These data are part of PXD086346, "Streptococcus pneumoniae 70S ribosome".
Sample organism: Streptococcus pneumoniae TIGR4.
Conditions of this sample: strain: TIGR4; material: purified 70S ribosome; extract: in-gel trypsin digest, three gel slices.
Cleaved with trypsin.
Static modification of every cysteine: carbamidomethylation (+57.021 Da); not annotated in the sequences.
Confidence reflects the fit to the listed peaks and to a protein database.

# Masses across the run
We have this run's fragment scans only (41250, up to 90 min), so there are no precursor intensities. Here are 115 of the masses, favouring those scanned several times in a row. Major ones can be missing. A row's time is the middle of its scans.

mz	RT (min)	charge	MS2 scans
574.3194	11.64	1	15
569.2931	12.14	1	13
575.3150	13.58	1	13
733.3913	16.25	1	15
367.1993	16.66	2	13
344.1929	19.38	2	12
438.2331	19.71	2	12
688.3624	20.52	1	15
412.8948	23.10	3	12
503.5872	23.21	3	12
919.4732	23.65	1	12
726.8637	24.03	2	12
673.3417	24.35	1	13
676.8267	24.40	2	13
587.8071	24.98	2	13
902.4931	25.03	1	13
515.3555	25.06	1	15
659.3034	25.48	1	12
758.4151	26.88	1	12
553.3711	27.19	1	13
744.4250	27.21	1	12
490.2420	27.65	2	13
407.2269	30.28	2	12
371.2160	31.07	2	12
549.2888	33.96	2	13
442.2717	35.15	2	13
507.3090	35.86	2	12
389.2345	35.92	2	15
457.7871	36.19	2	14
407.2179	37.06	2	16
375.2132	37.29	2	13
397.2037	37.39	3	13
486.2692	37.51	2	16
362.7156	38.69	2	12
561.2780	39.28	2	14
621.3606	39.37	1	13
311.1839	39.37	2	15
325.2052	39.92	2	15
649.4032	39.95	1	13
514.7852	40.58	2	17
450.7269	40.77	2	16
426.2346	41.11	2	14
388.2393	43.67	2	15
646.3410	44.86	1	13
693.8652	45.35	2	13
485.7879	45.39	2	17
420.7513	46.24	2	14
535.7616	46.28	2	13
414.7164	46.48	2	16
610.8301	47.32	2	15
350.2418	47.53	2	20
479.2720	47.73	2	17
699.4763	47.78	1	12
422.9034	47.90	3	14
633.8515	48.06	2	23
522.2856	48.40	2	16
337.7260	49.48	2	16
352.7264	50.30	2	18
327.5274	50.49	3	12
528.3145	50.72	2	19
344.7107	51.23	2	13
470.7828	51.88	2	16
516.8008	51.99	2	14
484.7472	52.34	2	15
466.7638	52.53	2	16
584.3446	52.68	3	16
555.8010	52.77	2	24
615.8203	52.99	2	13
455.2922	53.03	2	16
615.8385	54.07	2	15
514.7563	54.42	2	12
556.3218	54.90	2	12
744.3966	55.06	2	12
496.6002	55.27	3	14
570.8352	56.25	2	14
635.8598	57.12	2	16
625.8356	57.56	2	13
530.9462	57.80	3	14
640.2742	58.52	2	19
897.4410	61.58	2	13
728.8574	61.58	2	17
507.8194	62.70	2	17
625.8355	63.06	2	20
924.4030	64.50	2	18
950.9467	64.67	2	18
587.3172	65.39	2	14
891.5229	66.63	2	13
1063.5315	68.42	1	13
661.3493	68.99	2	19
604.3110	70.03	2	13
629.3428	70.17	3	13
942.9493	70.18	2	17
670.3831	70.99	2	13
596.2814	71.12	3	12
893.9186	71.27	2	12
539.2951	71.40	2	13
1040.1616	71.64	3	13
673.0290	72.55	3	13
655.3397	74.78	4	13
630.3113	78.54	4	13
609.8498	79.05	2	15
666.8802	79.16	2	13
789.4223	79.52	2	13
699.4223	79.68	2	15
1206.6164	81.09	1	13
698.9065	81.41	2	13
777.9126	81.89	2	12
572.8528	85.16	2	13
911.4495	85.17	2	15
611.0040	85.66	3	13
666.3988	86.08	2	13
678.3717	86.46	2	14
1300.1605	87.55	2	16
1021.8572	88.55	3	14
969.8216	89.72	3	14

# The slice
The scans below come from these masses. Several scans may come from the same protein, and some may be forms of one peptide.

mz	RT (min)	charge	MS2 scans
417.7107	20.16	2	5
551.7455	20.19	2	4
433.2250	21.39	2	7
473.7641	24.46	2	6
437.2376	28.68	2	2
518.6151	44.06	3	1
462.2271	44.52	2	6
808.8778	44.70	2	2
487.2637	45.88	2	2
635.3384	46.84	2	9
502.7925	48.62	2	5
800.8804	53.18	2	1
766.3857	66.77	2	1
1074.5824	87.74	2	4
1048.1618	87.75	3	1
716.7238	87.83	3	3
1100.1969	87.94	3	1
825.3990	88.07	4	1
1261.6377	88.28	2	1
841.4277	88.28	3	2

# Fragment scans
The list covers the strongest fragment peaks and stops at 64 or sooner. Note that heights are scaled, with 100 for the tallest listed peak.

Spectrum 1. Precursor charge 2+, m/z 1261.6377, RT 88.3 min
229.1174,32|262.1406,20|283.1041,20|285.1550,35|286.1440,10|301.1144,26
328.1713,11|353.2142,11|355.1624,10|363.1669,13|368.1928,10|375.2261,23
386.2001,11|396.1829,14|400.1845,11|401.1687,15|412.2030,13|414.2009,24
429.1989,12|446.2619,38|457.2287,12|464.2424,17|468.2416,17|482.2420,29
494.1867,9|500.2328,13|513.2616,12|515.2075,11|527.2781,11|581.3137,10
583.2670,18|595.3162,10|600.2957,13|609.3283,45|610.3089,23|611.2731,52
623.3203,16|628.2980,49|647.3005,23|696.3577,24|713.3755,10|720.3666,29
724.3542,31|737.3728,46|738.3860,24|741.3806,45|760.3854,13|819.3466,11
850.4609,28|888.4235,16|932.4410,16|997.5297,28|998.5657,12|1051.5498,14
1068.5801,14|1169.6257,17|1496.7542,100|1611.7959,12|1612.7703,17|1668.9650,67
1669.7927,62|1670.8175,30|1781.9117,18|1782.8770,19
Likeliest peptide: IDVEGNLIGDPTETAFIQYALDK, firm
Protein: P-type Ca(2+) transporter (SP_1551, A0A0H2UQU8)
Identified fragments:
1496.7542	y13+
611.2731	b6-NH3+
628.2980	b6+
737.3728	y6+
741.3806	b7+
609.3283	y5+
446.2619	y4+
285.1550	internal GNL
229.1174	b2+
724.3542	b7-NH3+
720.3666	y6-NH3+
997.5297	y8+
850.4609	y7+
301.1144	internal EGN
414.2009	internal EGNL
375.2261	y3+
262.1406	y2+
283.1041	internal EGN-H2O
1781.9117	y16+
1169.6257	y10+
401.1687	internal DVEG
1068.5801	y9+
1051.5498	y9-NH3+
363.1669	internal QYA
1611.7959	y14+
429.1989	internal PTET
457.2287	b4+
400.1845	internal VEGN

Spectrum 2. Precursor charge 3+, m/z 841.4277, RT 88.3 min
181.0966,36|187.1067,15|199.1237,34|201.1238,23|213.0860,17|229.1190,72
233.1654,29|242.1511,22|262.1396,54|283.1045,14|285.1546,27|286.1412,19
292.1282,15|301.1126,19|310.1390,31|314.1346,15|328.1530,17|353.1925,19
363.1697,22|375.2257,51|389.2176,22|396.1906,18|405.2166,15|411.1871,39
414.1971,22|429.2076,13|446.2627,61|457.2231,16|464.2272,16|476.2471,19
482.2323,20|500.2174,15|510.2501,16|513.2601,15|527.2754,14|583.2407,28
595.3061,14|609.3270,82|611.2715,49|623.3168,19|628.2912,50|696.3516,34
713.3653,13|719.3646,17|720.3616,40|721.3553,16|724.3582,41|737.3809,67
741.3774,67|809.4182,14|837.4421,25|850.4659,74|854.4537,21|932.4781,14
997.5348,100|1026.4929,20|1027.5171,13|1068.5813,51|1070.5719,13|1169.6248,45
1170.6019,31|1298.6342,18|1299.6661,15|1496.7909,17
Same neutral mass as scan 1, in a different charge state and at about the same time. Recurring here: that scan's y3+, y4+, y5+, y6+, y7+, y8+, y9+ and y10+.
Likeliest peptide: IDVEGNLIGDPTETAFIQYALDK, firm
Protein: P-type Ca(2+) transporter (SP_1551, A0A0H2UQU8)
Identified fragments:
997.5348	y8+
609.3270	y5+
850.4659	y7+
229.1190	b2+
741.3774	b7+
737.3809	y6+
446.2627	y4+
262.1396	y2+
375.2257	y3+
1068.5813	y9+
628.2912	b6+
611.2715	b6-NH3+
1169.6248	y10+
724.3582	b7-NH3+
720.3616	y6-NH3+
310.1390	internal PTE-H2O
285.1546	internal GNL
837.4421	b8-NH3+
201.1238	a2+
242.1511	internal IQ
389.2176	internal FIQ
414.1971	internal EGNL
854.4537	b8+
1026.4929	b10+
286.1412	internal VEG
301.1126	internal EGN
476.2471	internal IQYA
213.0860	internal DP
328.1530	internal PTE
719.3646	y6-H2O+
1496.7909	y13+
457.2231	b4+
314.1346	internal DPT
292.1282	internal QY
283.1045	internal EGN-H2O

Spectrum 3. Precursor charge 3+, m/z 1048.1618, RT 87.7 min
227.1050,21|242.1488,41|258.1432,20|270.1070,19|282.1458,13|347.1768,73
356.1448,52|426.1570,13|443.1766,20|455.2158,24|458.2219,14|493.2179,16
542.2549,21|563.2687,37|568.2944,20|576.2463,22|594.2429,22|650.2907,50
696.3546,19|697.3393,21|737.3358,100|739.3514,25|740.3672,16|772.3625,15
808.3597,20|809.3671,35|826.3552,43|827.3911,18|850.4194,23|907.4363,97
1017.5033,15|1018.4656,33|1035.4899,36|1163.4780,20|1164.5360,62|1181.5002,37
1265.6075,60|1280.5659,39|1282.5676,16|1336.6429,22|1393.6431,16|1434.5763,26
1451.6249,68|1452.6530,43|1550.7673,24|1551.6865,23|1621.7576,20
Likeliest peptide: QAFYTQSPEEVLQAVDATEQGLSSSEAEK, firm
Protein: P-type Ca(2+) transporter (SP_1551, A0A0H2UQU8)
Identified fragments:
737.3358	y7+
907.4363	y9+
347.1768	b3+
1451.6249	y14+
1164.5360	y11+
1265.6075	y12+
356.1448	internal PEE
650.2907	y6+
242.1488	internal LQ
1280.5659	b11+
1181.5002	b10+
563.2687	y5+
1035.4899	y10+
1018.4656	y10-NH3+
739.3514	b6+
455.2158	internal PEEV
850.4194	y8+
1336.6429	y13+
227.1050	internal PE
258.1432	y2-H2O+
1163.4780	b10-H2O+
443.1766	internal SPEE
568.2944	internal PEEVL
1621.7576	y16+
808.3597	b7-H2O+
696.3546	internal PEEVLQ
493.2179	b4-NH3+
1393.6431	b12+
1017.5033	y10-H2O+
458.2219	y4-H2O+

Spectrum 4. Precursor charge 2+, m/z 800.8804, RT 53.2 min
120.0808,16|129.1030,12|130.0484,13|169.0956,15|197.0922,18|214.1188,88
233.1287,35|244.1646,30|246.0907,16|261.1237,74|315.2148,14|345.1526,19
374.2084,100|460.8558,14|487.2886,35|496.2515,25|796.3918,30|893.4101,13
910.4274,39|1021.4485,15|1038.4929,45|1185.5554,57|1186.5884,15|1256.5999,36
Likeliest peptide: VNMAFQNSNVTYGR, firm
Protein: P-type Ca(2+) transporter (SP_1551, A0A0H2UQU8)
Identified fragments:
214.1188	b2+
1185.5554	y10+
1038.4929	y9+
910.4274	y8+
1256.5999	y11+
796.3918	y7+
496.2515	y4+
345.1526	b3+
197.0922	b2-NH3+
120.0808	imm. F
246.0907	internal NM
893.4101	y8-NH3+

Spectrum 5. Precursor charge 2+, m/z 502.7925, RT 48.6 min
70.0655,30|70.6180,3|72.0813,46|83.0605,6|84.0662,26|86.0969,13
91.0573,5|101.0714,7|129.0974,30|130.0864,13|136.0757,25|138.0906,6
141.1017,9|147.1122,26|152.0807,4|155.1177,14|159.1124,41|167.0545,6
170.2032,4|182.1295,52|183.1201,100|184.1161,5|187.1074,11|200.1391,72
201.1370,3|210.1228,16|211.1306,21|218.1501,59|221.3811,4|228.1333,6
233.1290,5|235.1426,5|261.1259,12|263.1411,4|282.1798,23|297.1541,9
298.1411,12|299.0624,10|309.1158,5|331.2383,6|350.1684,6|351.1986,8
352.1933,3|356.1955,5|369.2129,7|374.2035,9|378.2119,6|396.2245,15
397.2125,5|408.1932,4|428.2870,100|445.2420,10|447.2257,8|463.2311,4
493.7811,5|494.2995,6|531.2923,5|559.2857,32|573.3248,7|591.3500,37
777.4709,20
Likeliest peptide: QVSVYPIAK, firm
Protein: Large ribosomal subunit protein bL27 (rpmA, P66135)
Identified fragments:
428.2870	y4+
200.1391	a2+
218.1501	y2+
72.0813	imm. V
159.1124	internal VS-CO
591.3500	y5+
559.2857	b5-H2O+
70.0655	imm. P
147.1122	y1+
136.0757	imm. Y
282.1798	internal PIA
210.1228	b2-H2O+
396.2245	b4-H2O+
130.0864	y1-NH3+
86.0969	imm. L/I
298.1411	b3-NH3+
261.1259	internal YP
187.1074	internal VS
445.2420	internal YPIA
297.1541	b3-H2O+
447.2257	internal SVYP
101.0714	a1+
350.1684	internal SVY
228.1333	b2+
331.2383	y3+
235.1426	internal VY-CO
233.1290	internal YP-CO
397.2125	b4-NH3+
493.7811	precursor-H2O++
263.1411	internal VY

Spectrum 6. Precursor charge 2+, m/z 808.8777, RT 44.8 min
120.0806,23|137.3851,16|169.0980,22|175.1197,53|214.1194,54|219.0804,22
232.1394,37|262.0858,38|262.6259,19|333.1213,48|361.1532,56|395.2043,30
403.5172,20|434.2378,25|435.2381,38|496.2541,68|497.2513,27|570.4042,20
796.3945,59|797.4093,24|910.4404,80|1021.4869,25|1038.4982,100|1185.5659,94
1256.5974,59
Against scan 4, this peptide measures about 15.99 Da heavier. The peaks in common include that scan's b2+, y4+, y7+, y8+, y9+, y10+ and y11+. Moved by the same mass: scan 4's b3+ to 361.1532.
Likeliest peptide: VNM(+15.99)AFQNSNVTYGR, firm
Protein: P-type Ca(2+) transporter (SP_1551, A0A0H2UQU8)
Identified fragments:
1038.4982	y9+
1185.5659	y10+
910.4404	y8+
496.2541	y4+
796.3945	y7+
1256.5974	y11+
361.1532	b3+
214.1194	b2+
175.1197	y1+
333.1213	internal NM(+15.99)A
262.0858	internal NM(+15.99)
232.1394	y2+
395.2043	y3+
120.0806	imm. F
219.0804	internal M(+15.99)A

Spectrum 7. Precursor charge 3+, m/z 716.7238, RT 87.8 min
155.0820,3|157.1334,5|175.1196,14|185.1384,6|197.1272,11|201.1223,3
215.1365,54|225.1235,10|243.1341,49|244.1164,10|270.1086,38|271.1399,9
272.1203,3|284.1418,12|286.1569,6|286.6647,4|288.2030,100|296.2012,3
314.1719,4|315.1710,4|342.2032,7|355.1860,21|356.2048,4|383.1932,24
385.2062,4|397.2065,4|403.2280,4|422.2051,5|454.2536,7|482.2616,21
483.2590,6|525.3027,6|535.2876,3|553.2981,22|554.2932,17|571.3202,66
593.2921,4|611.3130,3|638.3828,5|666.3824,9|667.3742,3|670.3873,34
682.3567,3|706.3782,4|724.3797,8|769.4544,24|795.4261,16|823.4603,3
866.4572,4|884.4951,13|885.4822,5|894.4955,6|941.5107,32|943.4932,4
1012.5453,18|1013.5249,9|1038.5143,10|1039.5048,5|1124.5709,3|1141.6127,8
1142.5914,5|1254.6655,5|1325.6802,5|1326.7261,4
Likeliest peptide: ELVPGDIVALEAGDVVPADLR, firm
Protein: P-type Ca(2+) transporter (SP_1551, A0A0H2UQU8)
Identified fragments:
288.2030	y2+
571.3202	y5+
215.1365	a2+
243.1341	b2+
270.1086	internal PGD
670.3873	y6+
941.5107	y9+
383.1932	internal PGDI
769.4544	y7+
553.2981	internal PGDIVA
482.2616	internal PGDIV
1012.5453	y10+
554.2932	y5-NH3+
175.1196	y1+
884.4951	y8+
197.1272	internal VP
225.1235	b2-H2O+
724.3797	b7+
342.2032	b3+
894.4955	b9+
1325.6802	y13+
1254.6655	y12+
866.4572	y8-H2O+
314.1719	internal ALE
403.2280	y3+
593.2921	b6-H2O+
706.3782	b7-H2O+
385.2062	internal GDIV
397.2065	internal PADL
155.0820	internal PG
611.3130	b6+
823.4603	b8+
1124.5709	y11-NH3+

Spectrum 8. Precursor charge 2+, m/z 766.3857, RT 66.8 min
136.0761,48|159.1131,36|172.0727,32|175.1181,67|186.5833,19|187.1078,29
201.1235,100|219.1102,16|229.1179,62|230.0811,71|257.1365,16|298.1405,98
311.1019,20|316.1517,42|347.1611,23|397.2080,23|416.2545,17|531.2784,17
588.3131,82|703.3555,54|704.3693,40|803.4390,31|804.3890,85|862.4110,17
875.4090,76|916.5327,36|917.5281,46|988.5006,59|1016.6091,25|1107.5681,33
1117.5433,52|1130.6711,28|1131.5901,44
Likeliest peptide: DLSVELATDAGIGDR, firm
Protein: P-type Ca(2+) transporter (SP_1551, A0A0H2UQU8)
Identified fragments:
201.1235	a2+
298.1405	b3-H2O+
804.3890	y8+
588.3131	y6+
875.4090	y9+
175.1181	y1+
229.1179	b2+
988.5006	y10+
1117.5433	y11+
316.1517	b3+
159.1131	internal SV-CO
187.1078	internal SV
397.2080	b4-H2O+
347.1611	y3+

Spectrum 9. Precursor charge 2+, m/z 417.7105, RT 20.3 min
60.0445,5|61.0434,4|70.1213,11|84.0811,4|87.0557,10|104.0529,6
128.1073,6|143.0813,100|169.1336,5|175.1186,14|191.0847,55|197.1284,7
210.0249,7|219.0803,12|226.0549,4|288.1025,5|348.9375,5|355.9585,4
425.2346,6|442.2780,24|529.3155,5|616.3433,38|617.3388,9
Likeliest peptide: SMSSPVAR, firm
Protein: P-type Ca(2+) transporter (SP_1551, A0A0H2UQU8)
Identified fragments:
191.0847	a2+
616.3433	y6+
442.2780	y4+
175.1186	y1+
219.0803	b2+
197.1284	internal PV
104.0529	imm. M
169.1336	internal PV-CO
529.3155	y5+
288.1025	b3-H2O+
60.0445	a1+

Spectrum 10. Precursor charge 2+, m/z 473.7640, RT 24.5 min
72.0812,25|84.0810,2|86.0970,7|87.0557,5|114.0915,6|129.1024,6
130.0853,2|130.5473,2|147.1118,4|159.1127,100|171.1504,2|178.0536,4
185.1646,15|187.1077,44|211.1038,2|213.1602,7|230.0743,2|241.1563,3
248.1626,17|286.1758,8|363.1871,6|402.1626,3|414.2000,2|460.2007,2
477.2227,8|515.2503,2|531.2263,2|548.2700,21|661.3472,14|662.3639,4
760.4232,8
Likeliest peptide: SVVLANDTK, firm
Protein: P-type Ca(2+) transporter (SP_1551, A0A0H2UQU8)
Identified fragments:
159.1127	a2+
187.1077	b2+
72.0812	imm. V
548.2700	y5+
248.1626	y2+
185.1646	internal VL-CO
661.3472	y6+
286.1758	b3+
760.4232	y7+
477.2227	y4+
86.0970	imm. L/I
213.1602	internal VL
363.1871	y3+
129.1024	y1-H2O+
87.0557	imm. N
147.1118	y1+
402.1626	internal ANDT
84.0810	imm. K-NH3
460.2007	y4-NH3+
130.0853	y1-NH3+
414.2000	internal LAND

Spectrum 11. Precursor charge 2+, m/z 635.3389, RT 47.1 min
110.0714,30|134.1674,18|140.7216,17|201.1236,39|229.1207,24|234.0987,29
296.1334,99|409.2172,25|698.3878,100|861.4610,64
Likeliest peptide: GTHIYPGVNVGR, good
Protein: Large ribosomal subunit protein bL27 (rpmA, P66135)
Identified fragments:
698.3878	y7+
296.1334	b3+
861.4610	y8+
110.0714	imm. H
409.2172	b4+

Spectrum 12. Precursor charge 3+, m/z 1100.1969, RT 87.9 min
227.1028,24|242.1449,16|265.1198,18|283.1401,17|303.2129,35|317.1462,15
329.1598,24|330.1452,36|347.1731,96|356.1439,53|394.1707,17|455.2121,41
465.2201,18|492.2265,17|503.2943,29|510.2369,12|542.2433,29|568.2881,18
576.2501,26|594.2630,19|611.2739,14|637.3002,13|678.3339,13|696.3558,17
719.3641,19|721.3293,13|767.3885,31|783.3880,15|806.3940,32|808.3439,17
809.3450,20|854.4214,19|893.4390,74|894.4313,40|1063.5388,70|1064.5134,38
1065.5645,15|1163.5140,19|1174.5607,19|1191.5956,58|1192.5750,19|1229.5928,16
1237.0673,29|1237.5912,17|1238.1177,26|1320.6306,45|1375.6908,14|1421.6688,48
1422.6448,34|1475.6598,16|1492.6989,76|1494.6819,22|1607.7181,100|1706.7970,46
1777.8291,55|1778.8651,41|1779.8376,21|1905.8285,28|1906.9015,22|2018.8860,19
Relative to scan 3, the neutral mass is about 156.11 Da heavier. Recurring here: scan 3's b3+. Shifted by that mass: scan 3's y5+ to 719.3641 (y6+ here), y6+ to 806.3940 (y7+ here), y7+ to 893.4390 (y8+ here), y9+ to 1063.5388 (y10+ here), y10+ to 1191.5956 (y11+ here).
Likeliest peptide: QAFYTQSPEEVLQAVDATEQGLSSSEAEKR, firm
Protein: P-type Ca(2+) transporter (SP_1551, A0A0H2UQU8)
Identified fragments:
1607.7181	y15+
347.1731	b3+
1492.6989	y14+
893.4390	y8+
1063.5388	y10+
1191.5956	y11+
1777.8291	y17+
356.1439	internal PEE
1421.6688	y13+
1706.7970	y16+
1320.6306	y12+
455.2121	internal PEEV
330.1452	b3-NH3+
303.2129	y2+
806.3940	y7+
503.2943	y4+
227.1028	internal PE
329.1598	b3-H2O+
809.3450	b7-NH3+
719.3641	y6+
594.2630	b5-NH3+
1163.5140	b10-H2O+
1174.5607	y11-NH3+
492.2265	b4-H2O+
808.3439	b7-H2O+
696.3558	internal PEEVLQ
1475.6598	y14-NH3+
317.1462	internal TQS
611.2739	b5+
721.3293	b6-H2O+
510.2369	b4+

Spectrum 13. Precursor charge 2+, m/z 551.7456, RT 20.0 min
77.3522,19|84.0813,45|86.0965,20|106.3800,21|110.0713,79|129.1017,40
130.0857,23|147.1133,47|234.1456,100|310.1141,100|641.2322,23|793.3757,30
Likeliest peptide: DGHMAEIDSK, good
Protein: P-type Ca(2+) transporter (SP_1551, A0A0H2UQU8)
Identified fragments:
234.1456	y2+
310.1141	b3+
110.0713	imm. H
147.1133	y1+
84.0813	imm. K-NH3
129.1017	y1-H2O+
793.3757	y7+
130.0857	y1-NH3+
641.2322	b6+
86.0965	imm. L/I

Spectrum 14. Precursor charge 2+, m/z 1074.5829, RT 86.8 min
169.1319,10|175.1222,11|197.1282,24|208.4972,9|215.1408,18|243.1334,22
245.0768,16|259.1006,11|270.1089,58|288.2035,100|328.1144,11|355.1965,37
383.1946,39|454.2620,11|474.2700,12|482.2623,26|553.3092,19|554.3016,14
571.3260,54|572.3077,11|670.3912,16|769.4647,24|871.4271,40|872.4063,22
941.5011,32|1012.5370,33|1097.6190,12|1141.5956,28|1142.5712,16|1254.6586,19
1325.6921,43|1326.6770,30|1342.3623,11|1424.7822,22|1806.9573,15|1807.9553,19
Same neutral mass as scan 7, in a different charge state. Recurring here: scan 7's y2+, y5+, y6+, y7+, y9+, y10+, y12+ and y13+.
Likeliest peptide: ELVPGDIVALEAGDVVPADLR, firm
Protein: P-type Ca(2+) transporter (SP_1551, A0A0H2UQU8)
Identified fragments:
288.2035	y2+
270.1089	internal PGD
571.3260	y5+
1325.6921	y13+
383.1946	internal PGDI
1012.5370	y10+
941.5011	y9+
1141.5956	y11+
482.2623	internal PGDIV
197.1282	internal VP
769.4647	y7+
243.1334	b2+
1424.7822	y14+
1807.9553	y18+ iso1
1254.6586	y12+
553.3092	y5-H2O+
215.1408	a2+
670.3912	y6+
1806.9573	y18+
554.3016	y5-NH3+
474.2700	y4+
175.1222	y1+

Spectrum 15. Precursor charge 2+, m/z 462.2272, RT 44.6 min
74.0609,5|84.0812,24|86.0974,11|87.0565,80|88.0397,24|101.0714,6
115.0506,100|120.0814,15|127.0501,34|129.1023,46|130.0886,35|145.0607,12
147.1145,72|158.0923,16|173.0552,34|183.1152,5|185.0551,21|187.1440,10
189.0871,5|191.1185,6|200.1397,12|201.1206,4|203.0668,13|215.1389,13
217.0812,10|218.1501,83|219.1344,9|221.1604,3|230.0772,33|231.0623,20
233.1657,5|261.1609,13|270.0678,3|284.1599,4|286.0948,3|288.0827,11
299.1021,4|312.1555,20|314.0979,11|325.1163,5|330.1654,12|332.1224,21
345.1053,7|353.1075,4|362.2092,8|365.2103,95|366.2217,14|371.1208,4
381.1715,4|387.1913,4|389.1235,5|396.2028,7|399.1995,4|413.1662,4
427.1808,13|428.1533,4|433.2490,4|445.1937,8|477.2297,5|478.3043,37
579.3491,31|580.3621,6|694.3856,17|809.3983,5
Likeliest peptide: GGDDTLFAK, firm
Protein: Large ribosomal subunit protein bL27 (rpmA, P66135)
Identified fragments:
115.0506	b2+
218.1501	y2+
87.0565	a2+
147.1145	y1+
129.1023	y1-H2O+
478.3043	y4+
130.0886	y1-NH3+
173.0552	internal GD
230.0772	b3+
579.3491	y5+
84.0812	imm. K-NH3
88.0397	imm. D
231.0623	internal DD
312.1555	internal DTL-H2O
694.3856	y6+
120.0814	imm. F
215.1389	internal TL
203.0668	internal DD-CO
261.1609	internal LF
200.1397	y2-H2O+
330.1654	internal DTL
145.0607	internal GD-CO
86.0974	imm. L/I
288.0827	internal GDD
217.0812	internal DT
187.1440	internal TL-CO
362.2092	internal TLF
445.1937	internal DDTL
345.1053	b4+
396.2028	y7-H2O++
809.3983	y7+
233.1657	internal LF-CO
189.0871	internal DT-CO
74.0609	imm. T
433.2490	internal TLFA
201.1206	y2-NH3+

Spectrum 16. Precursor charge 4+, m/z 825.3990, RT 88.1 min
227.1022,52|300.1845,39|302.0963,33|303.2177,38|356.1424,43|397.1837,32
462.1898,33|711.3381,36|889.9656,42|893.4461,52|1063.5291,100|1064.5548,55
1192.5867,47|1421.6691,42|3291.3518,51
Same neutral mass as scan 12, in a different charge state and at about the same time. The peaks in common include scan 12's y2+, y8+, y10+ and y13+.
Likeliest peptide: QAFYTQSPEEVLQAVDATEQGLSSSEAEKR, tentative
Protein: P-type Ca(2+) transporter (SP_1551, A0A0H2UQU8), if the peptide is right
Identified fragments:
1063.5291	y10+
893.4461	y8+
356.1424	internal PEE
1421.6691	y13+
303.2177	y2+
711.3381	y13++

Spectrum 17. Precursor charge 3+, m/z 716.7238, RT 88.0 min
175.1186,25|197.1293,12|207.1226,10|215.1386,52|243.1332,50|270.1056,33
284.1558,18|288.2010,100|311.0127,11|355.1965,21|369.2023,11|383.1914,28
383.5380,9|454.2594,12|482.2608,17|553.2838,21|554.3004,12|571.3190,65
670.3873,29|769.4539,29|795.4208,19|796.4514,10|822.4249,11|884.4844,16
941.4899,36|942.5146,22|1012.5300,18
The same precursor as scan 7 and at about the same time. The peaks in common include that scan's b2+, y1+, y2+, y5+, y6+, y7+, y8+ and y10+.
Likeliest peptide: ELVPGDIVALEAGDVVPADLR, good
Protein: P-type Ca(2+) transporter (SP_1551, A0A0H2UQU8)
Identified fragments:
288.2010	y2+
571.3190	y5+
215.1386	a2+
243.1332	b2+
270.1056	internal PGD
769.4539	y7+
670.3873	y6+
383.1914	internal PGDI
175.1186	y1+
1012.5300	y10+
482.2608	internal PGDIV
884.4844	y8+
197.1293	internal VP

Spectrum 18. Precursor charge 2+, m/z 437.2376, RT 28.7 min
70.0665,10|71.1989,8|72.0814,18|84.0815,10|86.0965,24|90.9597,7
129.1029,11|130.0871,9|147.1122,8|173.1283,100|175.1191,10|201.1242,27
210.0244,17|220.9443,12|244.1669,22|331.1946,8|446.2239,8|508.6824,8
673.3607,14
Likeliest peptide: SLVQDSPK, firm
Protein: Conserved domain protein (SP_0790, A0A0H2UPG9)
Identified fragments:
173.1283	a2+
201.1242	b2+
86.0965	imm. L/I
244.1669	y2+
72.0814	imm. V
673.3607	y6+
129.1029	y1-H2O+
70.0665	imm. P
84.0815	imm. K-NH3
130.0871	y1-NH3+
331.1946	y3+
446.2239	y4+
147.1122	y1+

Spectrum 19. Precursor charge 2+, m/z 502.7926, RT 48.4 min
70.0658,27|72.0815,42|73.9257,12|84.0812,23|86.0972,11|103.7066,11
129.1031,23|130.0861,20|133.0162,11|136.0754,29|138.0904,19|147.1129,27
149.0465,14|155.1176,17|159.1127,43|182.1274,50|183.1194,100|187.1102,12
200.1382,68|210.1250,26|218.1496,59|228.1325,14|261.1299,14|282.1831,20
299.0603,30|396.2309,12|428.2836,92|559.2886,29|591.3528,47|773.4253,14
The same precursor as scan 5 and at about the same time. Recurring here: that scan's b2+, y1+, y2+, y4+ and y5+.
Likeliest peptide: QVSVYPIAK, firm
Protein: Large ribosomal subunit protein bL27 (rpmA, P66135)
Identified fragments:
428.2836	y4+
200.1382	a2+
218.1496	y2+
591.3528	y5+
72.0815	imm. V
559.2886	b5-H2O+
136.0754	imm. Y
147.1129	y1+
70.0658	imm. P
210.1250	b2-H2O+
84.0812	imm. K-NH3
129.1031	y1-H2O+
282.1831	internal PIA
130.0861	y1-NH3+
228.1325	b2+
396.2309	b4-H2O+
86.0972	imm. L/I

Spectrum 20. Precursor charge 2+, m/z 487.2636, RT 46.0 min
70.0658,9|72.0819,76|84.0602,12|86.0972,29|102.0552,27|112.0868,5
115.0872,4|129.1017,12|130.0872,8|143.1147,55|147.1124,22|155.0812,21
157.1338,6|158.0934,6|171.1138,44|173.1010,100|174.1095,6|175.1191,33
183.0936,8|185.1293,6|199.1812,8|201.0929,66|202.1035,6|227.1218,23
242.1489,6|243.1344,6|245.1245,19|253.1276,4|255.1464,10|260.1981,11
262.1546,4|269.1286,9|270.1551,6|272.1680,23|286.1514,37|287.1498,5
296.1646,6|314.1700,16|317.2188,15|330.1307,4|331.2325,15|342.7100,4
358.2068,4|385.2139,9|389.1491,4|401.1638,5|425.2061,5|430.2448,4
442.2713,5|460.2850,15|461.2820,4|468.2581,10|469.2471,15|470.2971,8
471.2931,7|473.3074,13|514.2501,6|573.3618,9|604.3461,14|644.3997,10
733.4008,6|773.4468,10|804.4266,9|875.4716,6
Likeliest peptide: AEEAIEALK, firm
Protein: P-type Ca(2+) transporter (SP_1551, A0A0H2UQU8)
Identified fragments:
86.0972	imm. L/I
102.0552	imm. E
147.1124	y1+
331.2325	y3+
460.2850	y4+
129.1017	y1-H2O+
260.1981	y2+
644.3997	y6+
773.4468	y7+
573.3618	y5+
130.0872	y1-NH3+
514.2501	b5+
401.1638	b4+
442.2713	y4-H2O+
330.1307	b3+
Likely co-fragmented peptide: VAAEMGVGIK, charge 2, m/z 487.77; its peaks: b2+ 171.1138, b3+ 242.1489, y3+ 317.2188, y5+ 473.3074, y6+ 604.3461, y8+ 804.4266, y9+ 875.4716

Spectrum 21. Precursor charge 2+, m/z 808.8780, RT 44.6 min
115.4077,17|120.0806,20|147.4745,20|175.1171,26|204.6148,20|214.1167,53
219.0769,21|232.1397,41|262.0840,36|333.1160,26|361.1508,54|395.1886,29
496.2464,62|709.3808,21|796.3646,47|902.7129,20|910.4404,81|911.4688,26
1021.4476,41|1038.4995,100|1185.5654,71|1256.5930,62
Same precursor as scan 6 and at about the same time. The peaks in common include that scan's b3+, y1+, y2+, y4+, y8+, y9+, y10+ and y11+.
Likeliest peptide: VNM(+15.99)AFQNSNVTYGR, firm
Protein: P-type Ca(2+) transporter (SP_1551, A0A0H2UQU8)
Identified fragments:
1038.4995	y9+
910.4404	y8+
1185.5654	y10+
1256.5930	y11+
496.2464	y4+
361.1508	b3+
214.1167	b2+
232.1397	y2+
1021.4476	y9-NH3+
262.0840	internal NM(+15.99)
175.1171	y1+
219.0769	internal M(+15.99)A
120.0806	imm. F

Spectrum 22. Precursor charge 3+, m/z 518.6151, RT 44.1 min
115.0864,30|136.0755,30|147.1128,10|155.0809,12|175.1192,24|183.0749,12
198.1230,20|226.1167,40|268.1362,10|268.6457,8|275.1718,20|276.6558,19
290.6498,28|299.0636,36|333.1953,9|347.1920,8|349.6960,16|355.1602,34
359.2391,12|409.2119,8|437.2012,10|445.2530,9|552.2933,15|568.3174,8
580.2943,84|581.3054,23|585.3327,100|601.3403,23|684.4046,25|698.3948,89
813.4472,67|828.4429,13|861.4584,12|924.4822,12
Against scan 11, this peptide measures about 284.16 Da heavier. Shared peaks include scan 11's y7+ and y8+. Shifted by that mass: scan 11's b3+ to 580.2943 (b5+ here).
Likeliest peptide: QRGTHIYPGVNVGR, good
Protein: Large ribosomal subunit protein bL27 (rpmA, P66135)
Identified fragments:
698.3948	y7+
580.2943	b5+
136.0755	imm. Y
290.6498	b5++
175.1192	y1+
601.3403	y6+
349.6960	y7++
861.4584	y8+
268.1362	b2-NH3+
445.2530	y4+
347.1920	b6++

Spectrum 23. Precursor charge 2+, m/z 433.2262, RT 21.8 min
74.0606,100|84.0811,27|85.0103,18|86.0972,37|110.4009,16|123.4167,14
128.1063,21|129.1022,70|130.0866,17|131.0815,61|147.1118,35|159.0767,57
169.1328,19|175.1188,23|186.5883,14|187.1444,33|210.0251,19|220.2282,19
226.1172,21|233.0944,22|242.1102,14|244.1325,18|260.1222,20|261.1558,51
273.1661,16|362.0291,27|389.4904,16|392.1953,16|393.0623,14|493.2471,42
Likeliest peptide: TGTLTMNK, firm
Protein: P-type Ca(2+) transporter (SP_1551, A0A0H2UQU8)
Identified fragments:
74.0606	a1+
129.1022	y1-H2O+
131.0815	a2+
159.0767	b2+
261.1558	y2+
493.2471	y4+
86.0972	imm. L/I
147.1118	y1+
84.0811	imm. K-NH3
233.0944	internal TM
260.1222	b3+
244.1325	y2-NH3+
130.0866	y1-NH3+
392.1953	y3+
242.1102	b3-H2O+

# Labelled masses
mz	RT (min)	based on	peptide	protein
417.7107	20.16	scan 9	SMSSPVAR	P-type Ca(2+) transporter (A0A0H2UQU8)
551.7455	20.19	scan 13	DGHMAEIDSK	P-type Ca(2+) transporter (A0A0H2UQU8)
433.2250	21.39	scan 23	TGTLTMNK	P-type Ca(2+) transporter (A0A0H2UQU8)
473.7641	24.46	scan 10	SVVLANDTK	P-type Ca(2+) transporter (A0A0H2UQU8)
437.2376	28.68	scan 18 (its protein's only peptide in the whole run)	SLVQDSPK	Conserved domain protein (A0A0H2UPG9) (rests on one peptide)
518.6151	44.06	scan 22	QRGTHIYPGVNVGR	rpmA
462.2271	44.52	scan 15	GGDDTLFAK	rpmA
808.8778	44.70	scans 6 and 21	VNM(+15.99)AFQNSNVTYGR	P-type Ca(2+) transporter (A0A0H2UQU8)
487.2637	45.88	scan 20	AEEAIEALK	P-type Ca(2+) transporter (A0A0H2UQU8)
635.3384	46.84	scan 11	GTHIYPGVNVGR	rpmA
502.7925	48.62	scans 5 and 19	QVSVYPIAK	rpmA
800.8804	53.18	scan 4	VNMAFQNSNVTYGR	P-type Ca(2+) transporter (A0A0H2UQU8)
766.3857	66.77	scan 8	DLSVELATDAGIGDR	P-type Ca(2+) transporter (A0A0H2UQU8)
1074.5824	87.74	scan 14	ELVPGDIVALEAGDVVPADLR	P-type Ca(2+) transporter (A0A0H2UQU8)
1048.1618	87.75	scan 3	QAFYTQSPEEVLQAVDATEQGLSSSEAEK	P-type Ca(2+) transporter (A0A0H2UQU8)
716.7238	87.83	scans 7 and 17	ELVPGDIVALEAGDVVPADLR	P-type Ca(2+) transporter (A0A0H2UQU8)
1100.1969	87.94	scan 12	QAFYTQSPEEVLQAVDATEQGLSSSEAEKR	P-type Ca(2+) transporter (A0A0H2UQU8)
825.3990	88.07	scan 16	QAFYTQSPEEVLQAVDATEQGLSSSEAEKR (uncertain)	P-type Ca(2+) transporter (A0A0H2UQU8), if the peptide is right
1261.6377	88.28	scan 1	IDVEGNLIGDPTETAFIQYALDK	P-type Ca(2+) transporter (A0A0H2UQU8)
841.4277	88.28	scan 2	IDVEGNLIGDPTETAFIQYALDK	P-type Ca(2+) transporter (A0A0H2UQU8)

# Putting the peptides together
- Scans 1, 2, 3, 4, 6, 7, 8, 9, 10, 12, 13, 14, 17, 20, 21 and 23: 11 peptides of P-type Ca(2+) transporter (SP_1551, A0A0H2UQU8). These scans cover residues 24-53, 126-142, 146-176, 200-228, 354-361 and 391-422 of its 914 residues. Scan 16 may belong here too.
- Scans 5, 11, 15, 19 and 22: 4 peptides of Large ribosomal subunit protein bL27 (rpmA, P66135). These scans cover residues 48-70 and 86-94 of its 94 residues.